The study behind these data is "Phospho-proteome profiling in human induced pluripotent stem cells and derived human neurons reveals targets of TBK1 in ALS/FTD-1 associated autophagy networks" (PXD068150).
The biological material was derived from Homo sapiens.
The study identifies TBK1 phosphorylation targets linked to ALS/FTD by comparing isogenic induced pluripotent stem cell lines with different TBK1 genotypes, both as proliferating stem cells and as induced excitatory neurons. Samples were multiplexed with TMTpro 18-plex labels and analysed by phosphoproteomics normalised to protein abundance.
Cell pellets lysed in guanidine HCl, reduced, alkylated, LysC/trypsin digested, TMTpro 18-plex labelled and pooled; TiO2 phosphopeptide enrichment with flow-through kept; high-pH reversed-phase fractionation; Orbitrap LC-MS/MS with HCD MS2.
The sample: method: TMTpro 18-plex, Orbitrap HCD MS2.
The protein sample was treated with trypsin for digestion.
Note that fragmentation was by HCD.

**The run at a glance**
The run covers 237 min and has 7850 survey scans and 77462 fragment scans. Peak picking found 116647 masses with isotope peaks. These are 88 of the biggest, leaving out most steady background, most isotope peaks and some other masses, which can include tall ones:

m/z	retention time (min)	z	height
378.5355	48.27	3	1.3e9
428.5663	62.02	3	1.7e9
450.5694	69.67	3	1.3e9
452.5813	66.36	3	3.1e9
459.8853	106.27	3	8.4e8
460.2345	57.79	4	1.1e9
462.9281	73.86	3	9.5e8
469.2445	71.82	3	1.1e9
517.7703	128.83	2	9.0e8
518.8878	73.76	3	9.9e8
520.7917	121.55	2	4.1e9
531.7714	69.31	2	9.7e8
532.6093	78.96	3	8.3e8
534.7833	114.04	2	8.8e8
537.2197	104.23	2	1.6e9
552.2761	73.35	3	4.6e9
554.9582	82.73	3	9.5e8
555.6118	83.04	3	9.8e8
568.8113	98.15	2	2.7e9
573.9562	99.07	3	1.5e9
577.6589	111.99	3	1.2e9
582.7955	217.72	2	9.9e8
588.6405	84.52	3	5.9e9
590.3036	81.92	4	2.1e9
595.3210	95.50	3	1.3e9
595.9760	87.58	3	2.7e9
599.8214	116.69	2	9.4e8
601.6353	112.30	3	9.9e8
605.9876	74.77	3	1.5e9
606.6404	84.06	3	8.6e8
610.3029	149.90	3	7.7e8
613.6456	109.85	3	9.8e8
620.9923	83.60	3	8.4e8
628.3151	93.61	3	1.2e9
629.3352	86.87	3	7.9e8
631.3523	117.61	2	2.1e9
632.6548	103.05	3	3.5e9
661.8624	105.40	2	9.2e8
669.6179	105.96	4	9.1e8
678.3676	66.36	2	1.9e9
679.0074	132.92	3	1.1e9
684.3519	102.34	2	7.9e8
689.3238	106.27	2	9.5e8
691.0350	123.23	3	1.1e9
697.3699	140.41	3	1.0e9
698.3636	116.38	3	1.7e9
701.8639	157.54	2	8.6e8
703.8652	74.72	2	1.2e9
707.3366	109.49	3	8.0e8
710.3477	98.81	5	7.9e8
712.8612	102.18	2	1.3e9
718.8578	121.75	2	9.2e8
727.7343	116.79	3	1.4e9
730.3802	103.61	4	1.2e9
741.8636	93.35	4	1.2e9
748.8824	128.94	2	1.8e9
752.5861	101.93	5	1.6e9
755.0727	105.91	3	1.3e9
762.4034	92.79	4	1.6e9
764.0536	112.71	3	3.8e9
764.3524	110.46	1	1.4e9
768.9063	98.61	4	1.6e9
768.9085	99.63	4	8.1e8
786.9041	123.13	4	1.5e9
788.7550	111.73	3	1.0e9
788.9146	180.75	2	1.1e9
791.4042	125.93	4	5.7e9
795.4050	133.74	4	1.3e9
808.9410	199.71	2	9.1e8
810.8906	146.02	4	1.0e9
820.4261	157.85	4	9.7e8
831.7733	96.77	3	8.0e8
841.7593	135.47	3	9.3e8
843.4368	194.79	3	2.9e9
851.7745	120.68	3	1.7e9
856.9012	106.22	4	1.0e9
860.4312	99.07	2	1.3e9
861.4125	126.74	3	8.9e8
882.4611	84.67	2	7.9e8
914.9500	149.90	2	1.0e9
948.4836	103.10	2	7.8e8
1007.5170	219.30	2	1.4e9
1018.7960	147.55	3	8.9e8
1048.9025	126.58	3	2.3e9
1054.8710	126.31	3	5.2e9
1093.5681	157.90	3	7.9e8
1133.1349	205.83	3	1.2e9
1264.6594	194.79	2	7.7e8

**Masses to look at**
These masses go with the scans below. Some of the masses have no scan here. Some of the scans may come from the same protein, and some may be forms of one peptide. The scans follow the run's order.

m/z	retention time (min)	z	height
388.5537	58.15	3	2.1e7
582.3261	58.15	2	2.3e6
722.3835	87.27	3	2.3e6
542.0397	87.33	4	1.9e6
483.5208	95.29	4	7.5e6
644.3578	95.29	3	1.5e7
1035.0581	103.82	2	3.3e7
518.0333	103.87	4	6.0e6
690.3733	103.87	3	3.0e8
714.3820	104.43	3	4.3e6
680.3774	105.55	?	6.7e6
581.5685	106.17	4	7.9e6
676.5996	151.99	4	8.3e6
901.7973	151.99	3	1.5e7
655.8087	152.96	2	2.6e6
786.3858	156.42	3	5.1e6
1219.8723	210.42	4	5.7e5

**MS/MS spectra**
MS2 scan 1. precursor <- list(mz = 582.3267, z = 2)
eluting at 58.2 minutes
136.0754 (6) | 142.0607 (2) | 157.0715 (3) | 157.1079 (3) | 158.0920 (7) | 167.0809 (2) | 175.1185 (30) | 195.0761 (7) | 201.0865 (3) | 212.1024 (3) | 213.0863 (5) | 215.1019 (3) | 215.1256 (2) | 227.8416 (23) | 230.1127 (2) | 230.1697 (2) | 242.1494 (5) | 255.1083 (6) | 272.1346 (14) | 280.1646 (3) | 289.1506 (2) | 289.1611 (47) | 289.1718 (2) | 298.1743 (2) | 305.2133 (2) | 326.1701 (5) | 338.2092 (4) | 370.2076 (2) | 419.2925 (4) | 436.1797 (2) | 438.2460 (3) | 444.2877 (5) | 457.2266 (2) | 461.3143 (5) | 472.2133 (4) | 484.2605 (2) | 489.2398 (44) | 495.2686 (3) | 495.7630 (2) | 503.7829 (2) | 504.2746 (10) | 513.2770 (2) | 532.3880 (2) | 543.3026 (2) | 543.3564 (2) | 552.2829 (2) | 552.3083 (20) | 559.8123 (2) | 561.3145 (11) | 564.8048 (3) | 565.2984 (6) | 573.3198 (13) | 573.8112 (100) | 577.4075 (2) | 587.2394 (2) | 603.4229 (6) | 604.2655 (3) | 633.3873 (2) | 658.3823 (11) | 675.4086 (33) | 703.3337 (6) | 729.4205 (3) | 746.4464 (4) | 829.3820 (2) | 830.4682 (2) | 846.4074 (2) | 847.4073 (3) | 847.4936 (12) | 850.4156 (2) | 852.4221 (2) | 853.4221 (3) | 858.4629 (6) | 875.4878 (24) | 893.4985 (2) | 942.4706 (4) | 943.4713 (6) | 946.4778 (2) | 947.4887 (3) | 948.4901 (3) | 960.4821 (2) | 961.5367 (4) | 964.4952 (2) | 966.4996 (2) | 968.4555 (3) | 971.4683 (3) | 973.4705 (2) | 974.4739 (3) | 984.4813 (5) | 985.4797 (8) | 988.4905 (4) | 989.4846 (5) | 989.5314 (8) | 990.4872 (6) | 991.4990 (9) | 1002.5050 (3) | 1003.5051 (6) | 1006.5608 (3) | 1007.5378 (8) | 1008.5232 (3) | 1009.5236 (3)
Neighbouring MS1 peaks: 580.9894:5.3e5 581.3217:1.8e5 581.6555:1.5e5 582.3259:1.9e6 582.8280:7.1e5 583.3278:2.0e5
Best hit: (tmtpro)-RVDAENR 0.99
From: Prelamin-A/C (LMNA, P02545)
Identified fragments:
* 157.1079 = y(1)-18
* 158.0920 = y(1)-17
* 175.1185 = y(1)
* 201.0865 = int(AE)
* 215.1019 = int(VD)
* 272.1346 = y(2)-17
* 289.1611 = y(2)
* 305.2133 = tag ion
* 438.2460 = b(5)(2+)
* 461.3143 = b(1)
* 472.2133 = y(4)-17
* 489.2398 = y(4)
* 495.2686 = b(6)(2+)
* 532.3880 = a(2)
* 543.3564 = b(2)-17
* 573.3198 = precursor-18(2+)
* 573.8112 = precursor-17(2+)
* 587.2394 = y(5)-17
* 604.2655 = y(5)
* 658.3823 = b(3)-17
* 675.4086 = b(3)
* 703.3337 = y(6)
* 729.4205 = b(4)-17
* 746.4464 = b(4)
* 847.4936 = a(5)
* 858.4629 = b(5)-17
* 875.4878 = b(5)
* 961.5367 = a(6)
* 989.5314 = b(6)

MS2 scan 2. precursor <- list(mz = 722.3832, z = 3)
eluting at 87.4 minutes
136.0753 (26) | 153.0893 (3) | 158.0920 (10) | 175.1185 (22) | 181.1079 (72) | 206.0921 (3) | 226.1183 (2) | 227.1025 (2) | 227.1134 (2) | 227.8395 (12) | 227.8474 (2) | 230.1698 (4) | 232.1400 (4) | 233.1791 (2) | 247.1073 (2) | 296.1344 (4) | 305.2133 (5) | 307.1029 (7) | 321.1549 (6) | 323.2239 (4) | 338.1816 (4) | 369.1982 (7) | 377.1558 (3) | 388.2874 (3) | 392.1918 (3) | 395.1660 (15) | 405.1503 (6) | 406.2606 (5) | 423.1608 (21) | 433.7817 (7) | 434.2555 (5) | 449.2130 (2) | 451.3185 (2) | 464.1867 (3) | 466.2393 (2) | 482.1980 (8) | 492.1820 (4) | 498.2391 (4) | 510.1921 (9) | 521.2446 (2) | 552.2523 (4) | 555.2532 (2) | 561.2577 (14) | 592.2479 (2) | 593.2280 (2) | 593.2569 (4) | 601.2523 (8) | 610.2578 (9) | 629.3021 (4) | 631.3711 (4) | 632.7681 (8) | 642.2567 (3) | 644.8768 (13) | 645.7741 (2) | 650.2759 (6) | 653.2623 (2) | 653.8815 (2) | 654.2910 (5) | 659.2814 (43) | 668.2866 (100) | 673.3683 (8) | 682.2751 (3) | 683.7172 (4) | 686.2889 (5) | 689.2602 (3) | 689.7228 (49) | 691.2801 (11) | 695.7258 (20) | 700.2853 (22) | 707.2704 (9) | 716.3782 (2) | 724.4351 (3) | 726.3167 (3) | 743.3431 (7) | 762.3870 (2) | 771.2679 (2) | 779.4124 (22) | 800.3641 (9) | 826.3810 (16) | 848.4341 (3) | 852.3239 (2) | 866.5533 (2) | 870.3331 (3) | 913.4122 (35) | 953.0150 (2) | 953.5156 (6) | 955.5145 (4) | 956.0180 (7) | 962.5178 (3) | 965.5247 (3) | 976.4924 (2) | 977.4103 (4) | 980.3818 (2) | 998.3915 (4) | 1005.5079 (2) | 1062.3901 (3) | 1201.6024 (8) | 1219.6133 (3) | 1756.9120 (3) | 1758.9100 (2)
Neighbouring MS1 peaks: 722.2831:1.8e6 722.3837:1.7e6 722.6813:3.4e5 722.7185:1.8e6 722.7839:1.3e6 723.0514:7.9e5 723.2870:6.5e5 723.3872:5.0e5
Best hit: (tmtpro)-EK(tmtpro)PQQS(ph)PAIEHGR 0.99
From: Myeloid leukemia factor 1 (MLF1, P58340)
Identified fragments:
* 158.0920 = y(1)-17
* 175.1185 = y(1)
* 232.1400 = y(2)
* 305.2133 = tag ion
* 369.1982 = y(3)
* 406.2606 = a(1)
* 433.7817 = b(2)(2+)
* 434.2555 = b(1)
* 498.2391 = y(4)
* 593.2569 = y(10)-17(2+)
* 644.8768 = b(6)-98(2+)
* 689.2602 = int(PQQS(ph)PA)
* 689.7228 = precursor-98(3+)
* 716.3782 = precursor-18(3+)
* 762.3870 = y(7)-17
* 779.4124 = y(7)
* 848.4341 = y(8)-98
* 866.5533 = b(2)
* 976.4924 = y(9)-98
* 1201.6024 = y(11)-98

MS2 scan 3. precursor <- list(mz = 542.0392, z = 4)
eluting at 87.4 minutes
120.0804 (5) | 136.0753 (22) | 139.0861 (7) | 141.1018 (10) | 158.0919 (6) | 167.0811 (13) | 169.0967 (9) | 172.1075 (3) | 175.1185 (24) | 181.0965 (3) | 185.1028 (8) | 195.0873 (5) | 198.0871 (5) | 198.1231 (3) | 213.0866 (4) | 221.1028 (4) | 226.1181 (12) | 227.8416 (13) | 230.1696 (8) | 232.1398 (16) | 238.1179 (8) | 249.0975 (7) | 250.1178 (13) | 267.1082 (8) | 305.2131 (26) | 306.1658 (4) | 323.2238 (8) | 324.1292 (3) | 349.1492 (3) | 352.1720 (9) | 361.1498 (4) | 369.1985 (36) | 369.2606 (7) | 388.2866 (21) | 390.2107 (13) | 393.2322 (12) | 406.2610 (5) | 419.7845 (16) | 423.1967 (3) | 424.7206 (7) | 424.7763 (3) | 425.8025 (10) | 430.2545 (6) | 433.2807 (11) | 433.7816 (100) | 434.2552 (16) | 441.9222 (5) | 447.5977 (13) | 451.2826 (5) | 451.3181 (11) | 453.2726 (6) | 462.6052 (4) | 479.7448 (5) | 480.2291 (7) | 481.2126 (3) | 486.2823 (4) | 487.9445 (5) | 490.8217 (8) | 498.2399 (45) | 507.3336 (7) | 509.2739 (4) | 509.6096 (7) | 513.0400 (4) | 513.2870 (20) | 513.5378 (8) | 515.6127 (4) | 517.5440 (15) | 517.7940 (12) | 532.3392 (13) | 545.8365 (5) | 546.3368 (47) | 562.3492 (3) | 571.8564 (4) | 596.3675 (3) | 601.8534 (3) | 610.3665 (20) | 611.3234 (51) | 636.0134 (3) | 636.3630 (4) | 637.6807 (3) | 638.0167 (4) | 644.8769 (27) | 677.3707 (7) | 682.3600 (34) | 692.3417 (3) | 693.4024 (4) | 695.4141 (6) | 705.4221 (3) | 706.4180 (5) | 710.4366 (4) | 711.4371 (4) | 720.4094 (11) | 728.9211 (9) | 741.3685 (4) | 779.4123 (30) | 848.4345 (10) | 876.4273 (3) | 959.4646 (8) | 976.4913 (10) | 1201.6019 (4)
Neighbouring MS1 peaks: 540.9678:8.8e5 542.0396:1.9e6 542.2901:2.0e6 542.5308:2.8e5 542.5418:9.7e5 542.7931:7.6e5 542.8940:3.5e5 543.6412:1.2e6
Same neutral mass as scan 2, in a different charge state and at about the same time. The peaks in common include scan 2's b(1), b(2)(2+), y(1), y(2), y(3), y(4) and y(7).
Best hit: (tmtpro)-EK(tmtpro)PQQS(ph)PAIEHGR 0.99
From: Myeloid leukemia factor 1 (MLF1, P58340)
Identified fragments:
* 141.1018 = int(PA-28)
* 158.0919 = y(1)-17
* 169.0967 = int(PA)
* 175.1185 = y(1)
* 185.1028 = y(3)(2+)
* 195.0873 = int(HG)
* 198.1231 = int(PQ-28)
* 226.1181 = int(PQ)
* 232.1398 = y(2)
* 249.0975 = int(EH-18)
* 267.1082 = int(EH)
* 305.2131 = tag ion
* 306.1658 = y(5)(2+)
* 324.1292 = int(EHG)
* 352.1720 = y(3)-17
* 369.1985 = y(3)
* 390.2107 = y(7)(2+)
* 406.2610 = a(1)
* 424.7206 = y(8)-98(2+)
* 424.7763 = b(2)-18(2+)
* 433.7816 = b(2)(2+)
* 434.2552 = b(1)
* 480.2291 = y(4)-18
* 481.2126 = y(4)-17
* 498.2399 = y(4)
* 517.5440 = precursor-98(4+)
* 517.7940 = precursor-98(4+) iso1
* 546.3368 = b(4)(2+)
* 601.8534 = b(5)-17(2+)
* 610.3665 = b(5)(2+)
* 611.3234 = y(5)
* 644.8769 = b(6)-98(2+)
* 682.3600 = y(6)
* 693.4024 = b(7)-98(2+)
* 728.9211 = b(8)-98(2+)
* 779.4123 = y(7)
* 848.4345 = y(8)-98
* 976.4913 = y(9)-98
* 1201.6019 = y(11)-98

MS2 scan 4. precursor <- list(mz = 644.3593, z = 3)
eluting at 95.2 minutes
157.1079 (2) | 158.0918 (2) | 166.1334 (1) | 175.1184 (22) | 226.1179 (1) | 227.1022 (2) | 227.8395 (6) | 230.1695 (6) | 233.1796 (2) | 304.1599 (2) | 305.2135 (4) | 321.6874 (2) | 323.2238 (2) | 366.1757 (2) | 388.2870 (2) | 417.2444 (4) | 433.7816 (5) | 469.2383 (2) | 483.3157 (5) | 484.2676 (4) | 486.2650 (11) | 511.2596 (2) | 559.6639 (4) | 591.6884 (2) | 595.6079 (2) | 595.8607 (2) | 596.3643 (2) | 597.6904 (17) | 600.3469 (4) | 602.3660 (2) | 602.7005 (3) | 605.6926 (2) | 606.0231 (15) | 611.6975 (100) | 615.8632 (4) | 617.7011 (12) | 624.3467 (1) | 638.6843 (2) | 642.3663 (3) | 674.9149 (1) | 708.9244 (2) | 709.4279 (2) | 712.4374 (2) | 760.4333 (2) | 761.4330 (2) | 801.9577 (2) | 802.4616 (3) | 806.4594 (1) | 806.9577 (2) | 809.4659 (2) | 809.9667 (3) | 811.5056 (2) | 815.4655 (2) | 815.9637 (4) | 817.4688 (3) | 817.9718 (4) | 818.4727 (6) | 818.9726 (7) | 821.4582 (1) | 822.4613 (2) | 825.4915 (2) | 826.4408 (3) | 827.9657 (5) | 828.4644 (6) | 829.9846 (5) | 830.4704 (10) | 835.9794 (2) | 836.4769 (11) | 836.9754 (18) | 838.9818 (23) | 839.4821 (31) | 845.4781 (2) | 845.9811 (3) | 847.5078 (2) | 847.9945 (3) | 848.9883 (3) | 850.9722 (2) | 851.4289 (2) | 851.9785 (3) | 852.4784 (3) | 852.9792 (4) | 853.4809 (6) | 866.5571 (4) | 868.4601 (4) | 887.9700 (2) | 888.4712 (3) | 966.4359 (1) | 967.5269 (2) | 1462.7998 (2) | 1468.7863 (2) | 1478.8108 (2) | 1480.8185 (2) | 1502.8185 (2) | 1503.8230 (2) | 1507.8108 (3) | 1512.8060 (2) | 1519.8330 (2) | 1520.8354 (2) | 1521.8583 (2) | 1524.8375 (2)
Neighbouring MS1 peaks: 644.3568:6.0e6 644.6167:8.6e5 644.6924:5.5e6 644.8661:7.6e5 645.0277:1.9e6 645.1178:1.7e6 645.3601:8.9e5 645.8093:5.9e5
Best hit: (tmtpro)-K(tmtpro)EVPERS(ph)LER 0.99
From: Protein Jumonji (JARID2, Q92833)
Identified fragments:
* 157.1079 = y(1)-18
* 158.0918 = y(1)-17
* 175.1184 = y(1)
* 304.1599 = y(2)
* 305.2135 = tag ion
* 321.6874 = y(5)-98(2+)
* 417.2444 = y(3)
* 433.7816 = b(2)(2+)
* 483.3157 = b(3)(2+)
* 484.2676 = y(8)-98(2+)
* 486.2650 = y(4)-98
* 596.3643 = b(5)(2+)
* 611.6975 = precursor-98(3+)
* 638.6843 = precursor-17(3+)
* 642.3663 = y(5)-98
* 708.9244 = b(7)-98(2+)
* 709.4279 = b(7)-98(2+) iso1
* 829.9846 = b(9)-98(2+)
* 866.5571 = b(2)
* 868.4601 = y(7)-98
* 966.4359 = y(7)
* 967.5269 = y(8)-98

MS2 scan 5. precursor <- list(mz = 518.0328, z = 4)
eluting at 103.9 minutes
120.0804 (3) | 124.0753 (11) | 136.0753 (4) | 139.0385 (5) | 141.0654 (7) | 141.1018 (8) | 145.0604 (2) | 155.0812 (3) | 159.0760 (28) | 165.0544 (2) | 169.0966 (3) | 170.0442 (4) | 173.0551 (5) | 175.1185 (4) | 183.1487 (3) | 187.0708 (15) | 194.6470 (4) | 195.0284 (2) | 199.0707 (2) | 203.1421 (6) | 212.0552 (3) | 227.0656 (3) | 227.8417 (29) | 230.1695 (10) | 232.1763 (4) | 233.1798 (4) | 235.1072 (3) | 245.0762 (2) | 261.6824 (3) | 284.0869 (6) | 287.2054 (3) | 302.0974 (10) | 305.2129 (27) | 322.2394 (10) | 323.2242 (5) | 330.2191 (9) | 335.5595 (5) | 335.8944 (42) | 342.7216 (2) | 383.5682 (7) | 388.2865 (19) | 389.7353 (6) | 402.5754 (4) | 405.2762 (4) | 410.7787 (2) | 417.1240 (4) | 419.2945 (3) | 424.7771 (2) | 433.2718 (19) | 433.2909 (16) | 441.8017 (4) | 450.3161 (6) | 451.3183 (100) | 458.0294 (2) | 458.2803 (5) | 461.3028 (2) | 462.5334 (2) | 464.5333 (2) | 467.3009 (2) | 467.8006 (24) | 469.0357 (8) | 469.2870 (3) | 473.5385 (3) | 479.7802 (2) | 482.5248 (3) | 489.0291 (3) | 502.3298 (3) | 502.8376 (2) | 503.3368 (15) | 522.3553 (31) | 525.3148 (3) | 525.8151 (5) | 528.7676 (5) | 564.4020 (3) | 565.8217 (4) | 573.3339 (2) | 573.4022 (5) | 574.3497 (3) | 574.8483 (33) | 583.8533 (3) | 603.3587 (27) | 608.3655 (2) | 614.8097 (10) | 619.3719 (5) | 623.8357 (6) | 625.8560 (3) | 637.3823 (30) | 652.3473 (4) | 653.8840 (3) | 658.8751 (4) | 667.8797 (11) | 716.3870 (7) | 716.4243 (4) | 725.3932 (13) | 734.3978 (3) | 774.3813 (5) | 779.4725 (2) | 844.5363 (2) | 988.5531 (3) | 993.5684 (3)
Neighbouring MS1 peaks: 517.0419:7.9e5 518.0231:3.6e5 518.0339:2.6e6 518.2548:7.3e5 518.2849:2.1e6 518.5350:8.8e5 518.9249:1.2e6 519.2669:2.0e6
Best hit: (tmtpro)-QK(tmtpro)S(ph)VDGEDAK(tmtpro) 0.99
From: Synaptotagmin-6 (SYT6, Q5T7P8)
Identified fragments:
* 145.0604 = int(DG-28)
* 159.0760 = int(GE-28)
* 173.0551 = int(DG)
* 187.0708 = int(GE)
* 227.0656 = int(ED-18)
* 245.0762 = int(ED)
* 261.6824 = y(2)(2+)
* 284.0869 = int(DGE-18)
* 302.0974 = int(DGE)
* 305.2129 = tag ion
* 405.2762 = a(1)
* 417.1240 = int(DGED)
* 424.7771 = b(2)-17(2+)
* 433.2718 = b(1)
* 433.2909 = b(2)(2+)
* 451.3183 = y(1)
* 467.8006 = b(3)-98(2+)
* 522.3553 = y(2)
* 574.8483 = b(5)-98(2+)
* 603.3587 = b(6)-98(2+)
* 619.3719 = y(3)-18
* 623.8357 = b(5)(2+)
* 637.3823 = y(3)
* 652.3473 = b(6)(2+)
* 667.8797 = b(7)-98(2+)
* 725.3932 = b(8)-98(2+)
* 774.3813 = b(8)(2+)

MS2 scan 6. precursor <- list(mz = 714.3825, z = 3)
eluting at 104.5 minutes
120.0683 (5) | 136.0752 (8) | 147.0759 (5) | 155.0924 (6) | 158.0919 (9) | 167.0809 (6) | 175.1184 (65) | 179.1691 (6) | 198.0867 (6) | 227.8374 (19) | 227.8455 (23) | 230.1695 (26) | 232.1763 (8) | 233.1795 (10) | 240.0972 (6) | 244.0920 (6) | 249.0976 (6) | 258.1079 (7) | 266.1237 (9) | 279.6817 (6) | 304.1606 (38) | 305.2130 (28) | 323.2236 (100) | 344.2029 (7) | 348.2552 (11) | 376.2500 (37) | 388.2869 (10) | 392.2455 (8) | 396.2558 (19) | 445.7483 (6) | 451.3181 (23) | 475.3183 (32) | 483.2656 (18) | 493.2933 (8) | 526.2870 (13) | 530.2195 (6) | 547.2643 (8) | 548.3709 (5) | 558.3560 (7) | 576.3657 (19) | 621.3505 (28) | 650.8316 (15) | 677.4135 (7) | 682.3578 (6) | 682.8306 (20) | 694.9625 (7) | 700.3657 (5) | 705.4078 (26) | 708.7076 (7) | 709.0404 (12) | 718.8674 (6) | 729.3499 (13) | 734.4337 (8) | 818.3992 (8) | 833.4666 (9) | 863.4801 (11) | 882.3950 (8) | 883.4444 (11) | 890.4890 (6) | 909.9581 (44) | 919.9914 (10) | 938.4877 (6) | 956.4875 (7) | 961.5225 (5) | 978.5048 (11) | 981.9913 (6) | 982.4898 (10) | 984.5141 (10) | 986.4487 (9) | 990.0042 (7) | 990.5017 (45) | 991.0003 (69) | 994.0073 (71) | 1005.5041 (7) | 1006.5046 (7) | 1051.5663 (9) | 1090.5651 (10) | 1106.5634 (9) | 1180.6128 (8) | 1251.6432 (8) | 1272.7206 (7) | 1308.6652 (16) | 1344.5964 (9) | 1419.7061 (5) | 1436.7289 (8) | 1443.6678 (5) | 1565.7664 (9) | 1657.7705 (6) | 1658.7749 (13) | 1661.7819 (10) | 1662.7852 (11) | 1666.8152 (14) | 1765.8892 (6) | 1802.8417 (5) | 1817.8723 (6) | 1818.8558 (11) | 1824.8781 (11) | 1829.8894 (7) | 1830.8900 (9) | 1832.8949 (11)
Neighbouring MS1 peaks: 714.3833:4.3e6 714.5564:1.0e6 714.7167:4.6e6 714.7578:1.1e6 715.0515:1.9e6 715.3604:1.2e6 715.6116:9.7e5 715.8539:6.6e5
Best hit: not identified

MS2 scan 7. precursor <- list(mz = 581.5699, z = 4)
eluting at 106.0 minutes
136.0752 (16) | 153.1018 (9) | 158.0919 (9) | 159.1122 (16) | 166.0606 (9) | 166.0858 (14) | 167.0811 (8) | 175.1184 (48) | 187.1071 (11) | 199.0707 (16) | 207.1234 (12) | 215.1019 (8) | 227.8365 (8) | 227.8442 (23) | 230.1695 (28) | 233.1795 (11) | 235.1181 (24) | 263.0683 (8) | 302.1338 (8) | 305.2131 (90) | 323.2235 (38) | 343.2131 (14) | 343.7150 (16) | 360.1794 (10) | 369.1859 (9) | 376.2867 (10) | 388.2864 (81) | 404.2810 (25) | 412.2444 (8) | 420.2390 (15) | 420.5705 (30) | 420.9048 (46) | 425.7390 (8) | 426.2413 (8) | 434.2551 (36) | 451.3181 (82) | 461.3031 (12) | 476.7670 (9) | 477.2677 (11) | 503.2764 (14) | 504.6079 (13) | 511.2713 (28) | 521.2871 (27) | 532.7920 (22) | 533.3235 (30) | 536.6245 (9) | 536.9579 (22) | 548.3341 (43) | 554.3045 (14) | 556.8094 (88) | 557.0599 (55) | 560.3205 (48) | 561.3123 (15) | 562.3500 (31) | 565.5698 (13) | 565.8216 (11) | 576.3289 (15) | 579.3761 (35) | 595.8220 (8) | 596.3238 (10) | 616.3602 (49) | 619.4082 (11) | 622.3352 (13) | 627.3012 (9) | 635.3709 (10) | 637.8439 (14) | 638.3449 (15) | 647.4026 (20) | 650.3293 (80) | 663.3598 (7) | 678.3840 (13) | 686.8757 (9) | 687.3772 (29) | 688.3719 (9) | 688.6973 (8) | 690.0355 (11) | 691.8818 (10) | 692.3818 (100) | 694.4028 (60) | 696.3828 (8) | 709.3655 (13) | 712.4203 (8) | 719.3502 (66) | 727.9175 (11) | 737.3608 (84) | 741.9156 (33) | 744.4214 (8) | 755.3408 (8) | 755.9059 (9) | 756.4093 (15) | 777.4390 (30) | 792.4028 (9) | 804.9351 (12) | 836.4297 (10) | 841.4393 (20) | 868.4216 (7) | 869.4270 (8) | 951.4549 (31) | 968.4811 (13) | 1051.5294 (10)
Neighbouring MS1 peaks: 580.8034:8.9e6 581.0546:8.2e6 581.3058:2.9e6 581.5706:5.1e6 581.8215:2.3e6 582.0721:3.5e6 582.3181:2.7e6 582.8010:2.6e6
Best hit: (tmtpro)-ESESVDK(tmtpro)VM(ox)DQK(tmtpro) 0.99
From: Heterogeneous nuclear ribonucleoprotein D0 (HNRNPD, Q14103)
Identified fragments:
* 302.1338 = int(SVD)
* 305.2131 = tag ion
* 434.2551 = b(1)
* 451.3181 = y(1)
* 503.2764 = b(2)-18
* 521.2871 = b(2)
* 562.3500 = y(2)-17
* 565.5698 = precursor-64(4+)
* 565.8216 = precursor-64(4+) iso1
* 579.3761 = y(2)
* 622.3352 = a(3)
* 647.4026 = int(VDK(tmtpro))
* 650.3293 = b(3)
* 692.3818 = b(7)(2+)
* 694.4028 = y(3)
* 709.3655 = a(4)
* 712.4203 = y(7)-64(2+)
* 719.3502 = b(4)-18
* 737.3608 = b(4)
* 741.9156 = b(8)(2+)
* 744.4214 = y(7)(2+)
* 777.4390 = y(4)-64
* 836.4297 = b(5)
* 841.4393 = y(4)
* 951.4549 = b(6)

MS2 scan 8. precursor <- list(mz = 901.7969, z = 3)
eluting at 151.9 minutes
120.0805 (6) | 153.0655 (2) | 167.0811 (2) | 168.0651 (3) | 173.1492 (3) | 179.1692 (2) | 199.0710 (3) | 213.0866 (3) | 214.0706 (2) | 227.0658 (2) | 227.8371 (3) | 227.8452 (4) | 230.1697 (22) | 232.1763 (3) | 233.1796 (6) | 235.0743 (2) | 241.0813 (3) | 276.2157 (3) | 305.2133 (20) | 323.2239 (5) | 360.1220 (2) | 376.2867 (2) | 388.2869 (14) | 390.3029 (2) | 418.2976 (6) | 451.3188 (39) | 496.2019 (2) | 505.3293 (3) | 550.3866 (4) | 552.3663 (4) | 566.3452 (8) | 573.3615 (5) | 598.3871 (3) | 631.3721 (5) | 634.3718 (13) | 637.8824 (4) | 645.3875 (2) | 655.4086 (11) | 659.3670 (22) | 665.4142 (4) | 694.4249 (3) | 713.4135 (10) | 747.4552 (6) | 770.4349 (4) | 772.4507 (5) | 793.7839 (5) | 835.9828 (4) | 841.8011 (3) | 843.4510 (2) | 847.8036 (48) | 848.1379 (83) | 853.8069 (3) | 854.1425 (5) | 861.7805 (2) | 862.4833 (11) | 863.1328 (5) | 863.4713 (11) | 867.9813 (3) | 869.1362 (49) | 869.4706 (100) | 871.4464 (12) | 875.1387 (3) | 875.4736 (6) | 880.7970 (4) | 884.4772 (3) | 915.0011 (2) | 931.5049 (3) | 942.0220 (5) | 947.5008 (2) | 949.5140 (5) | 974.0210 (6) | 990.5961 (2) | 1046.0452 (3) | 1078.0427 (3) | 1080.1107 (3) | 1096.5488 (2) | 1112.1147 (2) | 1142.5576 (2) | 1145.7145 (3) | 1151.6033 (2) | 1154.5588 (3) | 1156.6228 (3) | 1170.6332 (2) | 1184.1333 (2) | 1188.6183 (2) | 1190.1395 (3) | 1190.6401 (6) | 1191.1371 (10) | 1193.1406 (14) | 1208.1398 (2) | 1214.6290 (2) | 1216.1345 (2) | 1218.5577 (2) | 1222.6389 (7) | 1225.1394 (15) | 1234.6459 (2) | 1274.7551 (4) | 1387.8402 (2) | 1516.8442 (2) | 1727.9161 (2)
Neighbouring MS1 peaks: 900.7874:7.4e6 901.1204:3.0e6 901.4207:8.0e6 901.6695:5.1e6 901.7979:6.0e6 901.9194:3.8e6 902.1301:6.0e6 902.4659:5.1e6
Best hit: (ac)-S(ph)DK(tmtpro)PDM(ox)AEIEK(tmtpro)FDK(tmtpro) 0.99
From: Thymosin beta-4 (TMSB4X, P62328)
Identified fragments:
* 120.0805 = imm(F)
* 227.0658 = b(2)-98
* 305.2133 = tag ion
* 360.1220 = int(PDM(ox))
* 451.3188 = y(1)
* 566.3452 = y(2)
* 573.3615 = y(4)(2+)
* 637.8824 = y(5)(2+)
* 645.3875 = int(DK(tmtpro)P)
* 659.3670 = b(3)-98
* 694.4249 = y(6)(2+)
* 713.4135 = y(3)
* 793.7839 = y(12)(3+)
* 835.9828 = y(9)-64(2+)
* 867.9813 = y(9)(2+)
* 869.1362 = precursor-98(3+)
* 869.4706 = precursor-98(3+) iso1
* 871.4464 = b(5)-98
* 942.0220 = y(11)-64(2+)
* 974.0210 = y(11)(2+)
* 1078.0427 = b(13)-98(2+)
* 1145.7145 = y(4)
* 1218.5577 = b(8)-98
* 1274.7551 = y(5)
* 1387.8402 = y(6)

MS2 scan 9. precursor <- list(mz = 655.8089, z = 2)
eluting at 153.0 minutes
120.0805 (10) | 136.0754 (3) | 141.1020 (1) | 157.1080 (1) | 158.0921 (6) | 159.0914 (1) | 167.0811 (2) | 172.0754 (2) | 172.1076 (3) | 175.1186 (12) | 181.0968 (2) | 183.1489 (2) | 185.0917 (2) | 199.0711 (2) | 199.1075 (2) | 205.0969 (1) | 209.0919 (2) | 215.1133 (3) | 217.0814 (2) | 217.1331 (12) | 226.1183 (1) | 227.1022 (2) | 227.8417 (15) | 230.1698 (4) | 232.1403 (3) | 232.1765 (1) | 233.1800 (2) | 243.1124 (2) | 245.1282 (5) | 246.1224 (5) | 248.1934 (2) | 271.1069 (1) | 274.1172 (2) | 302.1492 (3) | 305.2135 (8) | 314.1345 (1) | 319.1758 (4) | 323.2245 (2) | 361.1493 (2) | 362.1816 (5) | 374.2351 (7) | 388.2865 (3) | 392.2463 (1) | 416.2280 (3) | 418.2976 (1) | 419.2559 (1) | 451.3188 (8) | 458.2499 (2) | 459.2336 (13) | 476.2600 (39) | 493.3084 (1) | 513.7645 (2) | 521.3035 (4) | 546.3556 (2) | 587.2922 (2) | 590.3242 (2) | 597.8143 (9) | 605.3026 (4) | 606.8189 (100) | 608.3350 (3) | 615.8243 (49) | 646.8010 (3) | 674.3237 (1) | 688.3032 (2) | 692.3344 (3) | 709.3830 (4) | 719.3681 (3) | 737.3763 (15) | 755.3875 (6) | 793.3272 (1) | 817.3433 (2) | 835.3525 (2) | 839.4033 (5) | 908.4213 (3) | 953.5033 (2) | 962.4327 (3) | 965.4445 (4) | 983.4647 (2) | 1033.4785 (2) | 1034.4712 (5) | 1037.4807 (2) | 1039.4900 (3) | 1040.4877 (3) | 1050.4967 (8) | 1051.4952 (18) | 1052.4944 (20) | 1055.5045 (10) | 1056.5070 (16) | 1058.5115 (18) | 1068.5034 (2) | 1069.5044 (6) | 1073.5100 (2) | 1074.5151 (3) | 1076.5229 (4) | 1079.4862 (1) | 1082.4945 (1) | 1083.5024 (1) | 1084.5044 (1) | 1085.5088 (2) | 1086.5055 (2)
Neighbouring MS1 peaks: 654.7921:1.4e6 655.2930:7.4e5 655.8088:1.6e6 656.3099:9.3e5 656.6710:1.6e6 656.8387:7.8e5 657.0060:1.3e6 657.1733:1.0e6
Best hit: (tmtpro)-S(ph)FSEPFGR 0.99
From: Myeloid leukemia factor 1 (MLF1, P58340)
Identified fragments:
* 120.0805 = imm(F)
* 157.1080 = y(1)-18
* 158.0921 = y(1)-17
* 175.1186 = y(1)
* 199.0711 = int(SE-18)
* 199.1075 = int(EP-28)
* 205.0969 = int(FG)
* 209.0919 = int(EP-18)
* 215.1133 = y(2)-17
* 217.0814 = int(SE)
* 217.1331 = int(PF-28)
* 227.1022 = int(EP)
* 232.1403 = y(2)
* 245.1282 = int(PF)
* 302.1492 = int(PFG)
* 305.2135 = tag ion
* 314.1345 = int(SEP)
* 362.1816 = y(3)-17
* 458.2499 = y(4)-18
* 459.2336 = y(4)-17
* 476.2600 = y(4)
* 521.3035 = b(2)-98
* 587.2922 = y(5)-18
* 605.3026 = y(5)
* 606.8189 = precursor-98(2+)
* 608.3350 = b(3)-98
* 646.8010 = precursor-18(2+)
* 674.3237 = y(6)-18
* 688.3032 = b(3)-18
* 692.3344 = y(6)
* 737.3763 = b(4)-98
* 817.3433 = b(4)-18
* 835.3525 = b(4)
* 839.4033 = y(7)

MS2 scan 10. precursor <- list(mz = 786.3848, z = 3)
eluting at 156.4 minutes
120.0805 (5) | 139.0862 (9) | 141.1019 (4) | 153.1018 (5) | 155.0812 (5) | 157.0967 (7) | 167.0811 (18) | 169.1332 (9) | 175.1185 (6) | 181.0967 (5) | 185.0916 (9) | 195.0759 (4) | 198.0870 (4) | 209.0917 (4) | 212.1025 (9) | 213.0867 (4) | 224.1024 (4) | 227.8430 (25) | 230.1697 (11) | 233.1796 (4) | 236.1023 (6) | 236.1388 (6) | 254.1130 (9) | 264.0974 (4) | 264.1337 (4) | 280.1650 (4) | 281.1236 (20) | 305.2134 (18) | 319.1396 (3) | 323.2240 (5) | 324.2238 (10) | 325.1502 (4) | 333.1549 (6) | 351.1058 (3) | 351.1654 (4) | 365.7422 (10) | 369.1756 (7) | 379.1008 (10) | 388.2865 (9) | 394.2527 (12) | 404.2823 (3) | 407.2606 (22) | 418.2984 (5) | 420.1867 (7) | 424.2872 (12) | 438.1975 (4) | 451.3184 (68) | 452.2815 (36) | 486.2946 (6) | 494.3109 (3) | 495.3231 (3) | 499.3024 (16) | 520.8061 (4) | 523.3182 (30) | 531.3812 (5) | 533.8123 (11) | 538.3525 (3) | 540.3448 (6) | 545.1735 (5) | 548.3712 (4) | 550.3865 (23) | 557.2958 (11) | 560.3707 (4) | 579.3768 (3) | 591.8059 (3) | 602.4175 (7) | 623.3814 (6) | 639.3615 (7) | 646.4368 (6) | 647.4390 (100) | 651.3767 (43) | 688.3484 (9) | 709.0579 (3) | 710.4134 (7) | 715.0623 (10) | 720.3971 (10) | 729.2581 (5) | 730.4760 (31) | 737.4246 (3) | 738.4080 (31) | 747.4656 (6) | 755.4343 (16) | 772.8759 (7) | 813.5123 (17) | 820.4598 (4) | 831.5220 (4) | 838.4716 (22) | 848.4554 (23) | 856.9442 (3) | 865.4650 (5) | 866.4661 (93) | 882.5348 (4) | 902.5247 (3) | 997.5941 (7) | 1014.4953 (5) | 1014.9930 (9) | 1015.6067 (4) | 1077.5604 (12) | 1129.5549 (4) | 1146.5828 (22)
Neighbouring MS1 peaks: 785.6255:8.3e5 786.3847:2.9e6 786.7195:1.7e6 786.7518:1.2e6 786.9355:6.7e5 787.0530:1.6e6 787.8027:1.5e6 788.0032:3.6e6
Best hit: (tmtpro)-FAQSQPNS(ph)PSTT(ph)PVK(tmtpro) 0.98
From: Protein Jumonji (JARID2, Q92833)
Identified fragments:
* 120.0805 = imm(F)
* 157.0967 = int(PS-28)
* 167.0811 = int(PS-18)
* 185.0916 = int(PS)
* 212.1025 = int(PN)
* 305.2134 = tag ion
* 324.2238 = y(3)(2+)
* 365.7422 = y(4)-98(2+)
* 379.1008 = int(PNS(ph))
* 424.2872 = a(1)
* 451.3184 = y(1)
* 452.2815 = b(1)
* 495.3231 = a(2)
* 523.3182 = b(2)
* 550.3865 = y(2)
* 557.2958 = y(7)(2+)
* 591.8059 = y(8)-98(2+)
* 623.3814 = a(3)
* 647.4390 = y(3)
* 651.3767 = b(3)
* 710.4134 = a(4)
* 720.3971 = b(4)-18
* 730.4760 = y(4)-98
* 738.4080 = b(4)
* 831.5220 = y(5)-98
* 838.4716 = a(5)
* 848.4554 = b(5)-18
* 866.4661 = b(5)
* 1015.6067 = y(7)-98
* 1077.5604 = b(7)
* 1146.5828 = b(8)-98

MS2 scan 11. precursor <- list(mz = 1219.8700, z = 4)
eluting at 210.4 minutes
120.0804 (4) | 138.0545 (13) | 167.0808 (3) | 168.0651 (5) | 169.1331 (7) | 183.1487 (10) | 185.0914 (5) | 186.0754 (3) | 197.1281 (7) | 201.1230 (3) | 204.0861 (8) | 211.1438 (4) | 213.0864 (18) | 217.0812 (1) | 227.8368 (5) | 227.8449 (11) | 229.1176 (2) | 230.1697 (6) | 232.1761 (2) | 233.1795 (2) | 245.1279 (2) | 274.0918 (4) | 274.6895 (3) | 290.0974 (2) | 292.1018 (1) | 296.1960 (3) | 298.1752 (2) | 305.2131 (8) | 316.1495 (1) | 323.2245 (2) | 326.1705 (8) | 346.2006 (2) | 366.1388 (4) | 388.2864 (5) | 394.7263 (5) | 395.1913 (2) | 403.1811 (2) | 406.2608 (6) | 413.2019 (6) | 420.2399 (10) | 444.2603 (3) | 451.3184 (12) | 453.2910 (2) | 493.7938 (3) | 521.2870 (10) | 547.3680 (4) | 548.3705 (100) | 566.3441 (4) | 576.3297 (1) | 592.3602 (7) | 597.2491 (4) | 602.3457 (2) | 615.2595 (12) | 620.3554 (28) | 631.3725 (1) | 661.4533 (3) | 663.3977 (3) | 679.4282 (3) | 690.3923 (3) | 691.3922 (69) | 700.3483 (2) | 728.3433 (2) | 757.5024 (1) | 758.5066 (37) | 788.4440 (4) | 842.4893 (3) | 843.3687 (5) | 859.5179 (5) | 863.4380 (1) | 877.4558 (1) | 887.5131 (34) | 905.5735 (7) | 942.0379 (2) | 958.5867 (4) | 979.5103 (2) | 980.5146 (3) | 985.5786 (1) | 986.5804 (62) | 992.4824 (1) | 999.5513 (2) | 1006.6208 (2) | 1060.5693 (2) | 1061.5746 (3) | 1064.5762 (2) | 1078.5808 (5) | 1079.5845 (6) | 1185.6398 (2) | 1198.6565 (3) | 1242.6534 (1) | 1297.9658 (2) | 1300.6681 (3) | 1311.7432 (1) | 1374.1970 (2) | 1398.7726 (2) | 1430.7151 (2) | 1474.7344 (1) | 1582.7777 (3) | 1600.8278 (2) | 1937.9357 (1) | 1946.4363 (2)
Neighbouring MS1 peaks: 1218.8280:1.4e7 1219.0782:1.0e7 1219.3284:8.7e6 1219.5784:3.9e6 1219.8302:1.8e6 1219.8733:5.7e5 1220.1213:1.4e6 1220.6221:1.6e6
Best hit: (tmtpro)-DTVAPVVPDLSSDIDTSNFDDLEEDK(tmtpro)GEEETFPIPK(tmtpro) 0.99
From: Rho-associated protein kinase 1 (ROCK1, Q13464)
Identified fragments:
* 120.0804 = imm(F)
* 169.1331 = int(PV-28)
* 183.1487 = int(PI-28)
* 185.0914 = int(PD-28)
* 197.1281 = int(PV)
* 201.1230 = int(TV)
* 211.1438 = int(PI)
* 213.0864 = int(PD)
* 217.0812 = int(DT)
* 229.1176 = int(DL)
* 245.1279 = int(FP)
* 274.6895 = y(2)(2+)
* 290.0974 = int(SSD)
* 296.1960 = int(PVV)
* 305.2131 = tag ion
* 316.1495 = int(DLS)
* 326.1705 = int(PDL)
* 403.1811 = int(DLSS)
* 413.2019 = int(PDLS)
* 420.2399 = b(1)
* 451.3184 = y(1)
* 453.2910 = y(5)(2+)
* 521.2870 = b(2)
* 548.3705 = y(2)
* 592.3602 = a(3)
* 602.3457 = b(3)-18
* 615.2595 = int(PDLSSD)
* 620.3554 = b(3)
* 661.4533 = y(3)
* 663.3977 = a(4)
* 691.3922 = b(4)
* 758.5066 = y(4)
* 788.4440 = b(5)
* 859.5179 = a(6)
* 887.5131 = b(6)
* 905.5735 = y(5)
* 942.0379 = y(11)(2+)
* 958.5867 = a(7)
* 986.5804 = b(7)
* 999.5513 = y(12)(2+)
* 1006.6208 = y(6)
* 1198.6565 = b(9)
* 1242.6534 = y(16)(2+)
* 1311.7432 = b(10)
* 1398.7726 = b(11)
* 1430.7151 = y(19)(2+)
* 1600.8278 = b(13)

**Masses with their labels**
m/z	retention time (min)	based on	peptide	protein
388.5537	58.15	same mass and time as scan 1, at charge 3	(tmtpro)-RVDAENR	LMNA
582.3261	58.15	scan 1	(tmtpro)-RVDAENR	LMNA
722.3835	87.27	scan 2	(tmtpro)-EK(tmtpro)PQQS(ph)PAIEHGR	MLF1
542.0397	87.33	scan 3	(tmtpro)-EK(tmtpro)PQQS(ph)PAIEHGR	MLF1
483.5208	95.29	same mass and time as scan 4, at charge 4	(tmtpro)-K(tmtpro)EVPERS(ph)LER	JARID2
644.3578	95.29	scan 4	(tmtpro)-K(tmtpro)EVPERS(ph)LER	JARID2
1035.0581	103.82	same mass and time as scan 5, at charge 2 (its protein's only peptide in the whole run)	(tmtpro)-QK(tmtpro)S(ph)VDGEDAK(tmtpro)	SYT6 (rests on one peptide)
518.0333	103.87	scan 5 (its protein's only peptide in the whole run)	(tmtpro)-QK(tmtpro)S(ph)VDGEDAK(tmtpro)	SYT6 (rests on one peptide)
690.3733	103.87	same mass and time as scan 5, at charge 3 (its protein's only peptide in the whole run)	(tmtpro)-QK(tmtpro)S(ph)VDGEDAK(tmtpro)	SYT6 (rests on one peptide)
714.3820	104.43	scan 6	not assigned	-
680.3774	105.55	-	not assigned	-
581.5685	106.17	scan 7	(tmtpro)-ESESVDK(tmtpro)VM(ox)DQK(tmtpro)	HNRNPD
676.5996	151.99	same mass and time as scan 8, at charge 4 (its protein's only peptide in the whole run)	(ac)-S(ph)DK(tmtpro)PDM(ox)AEIEK(tmtpro)FDK(tmtpro)	TMSB4X (rests on one peptide)
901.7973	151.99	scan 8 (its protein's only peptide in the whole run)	(ac)-S(ph)DK(tmtpro)PDM(ox)AEIEK(tmtpro)FDK(tmtpro)	TMSB4X (rests on one peptide)
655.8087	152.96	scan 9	(tmtpro)-S(ph)FSEPFGR	MLF1
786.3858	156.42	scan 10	(tmtpro)-FAQSQPNS(ph)PSTT(ph)PVK(tmtpro)	JARID2
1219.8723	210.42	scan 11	(tmtpro)-DTVAPVVPDLSSDIDTSNFDDLEEDK(tmtpro)GEEETFPIPK(tmtpro)	ROCK1

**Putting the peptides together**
- Scans 2, 3 and 9: 2 peptides of Myeloid leukemia factor 1 (MLF1, P58340). These scans cover residues 32-39 and 235-247 of its 268 residues.
- Scans 4 and 10: 2 peptides of Protein Jumonji (JARID2, Q92833). These scans cover residues 117-131 and 487-496 of its 1246 residues.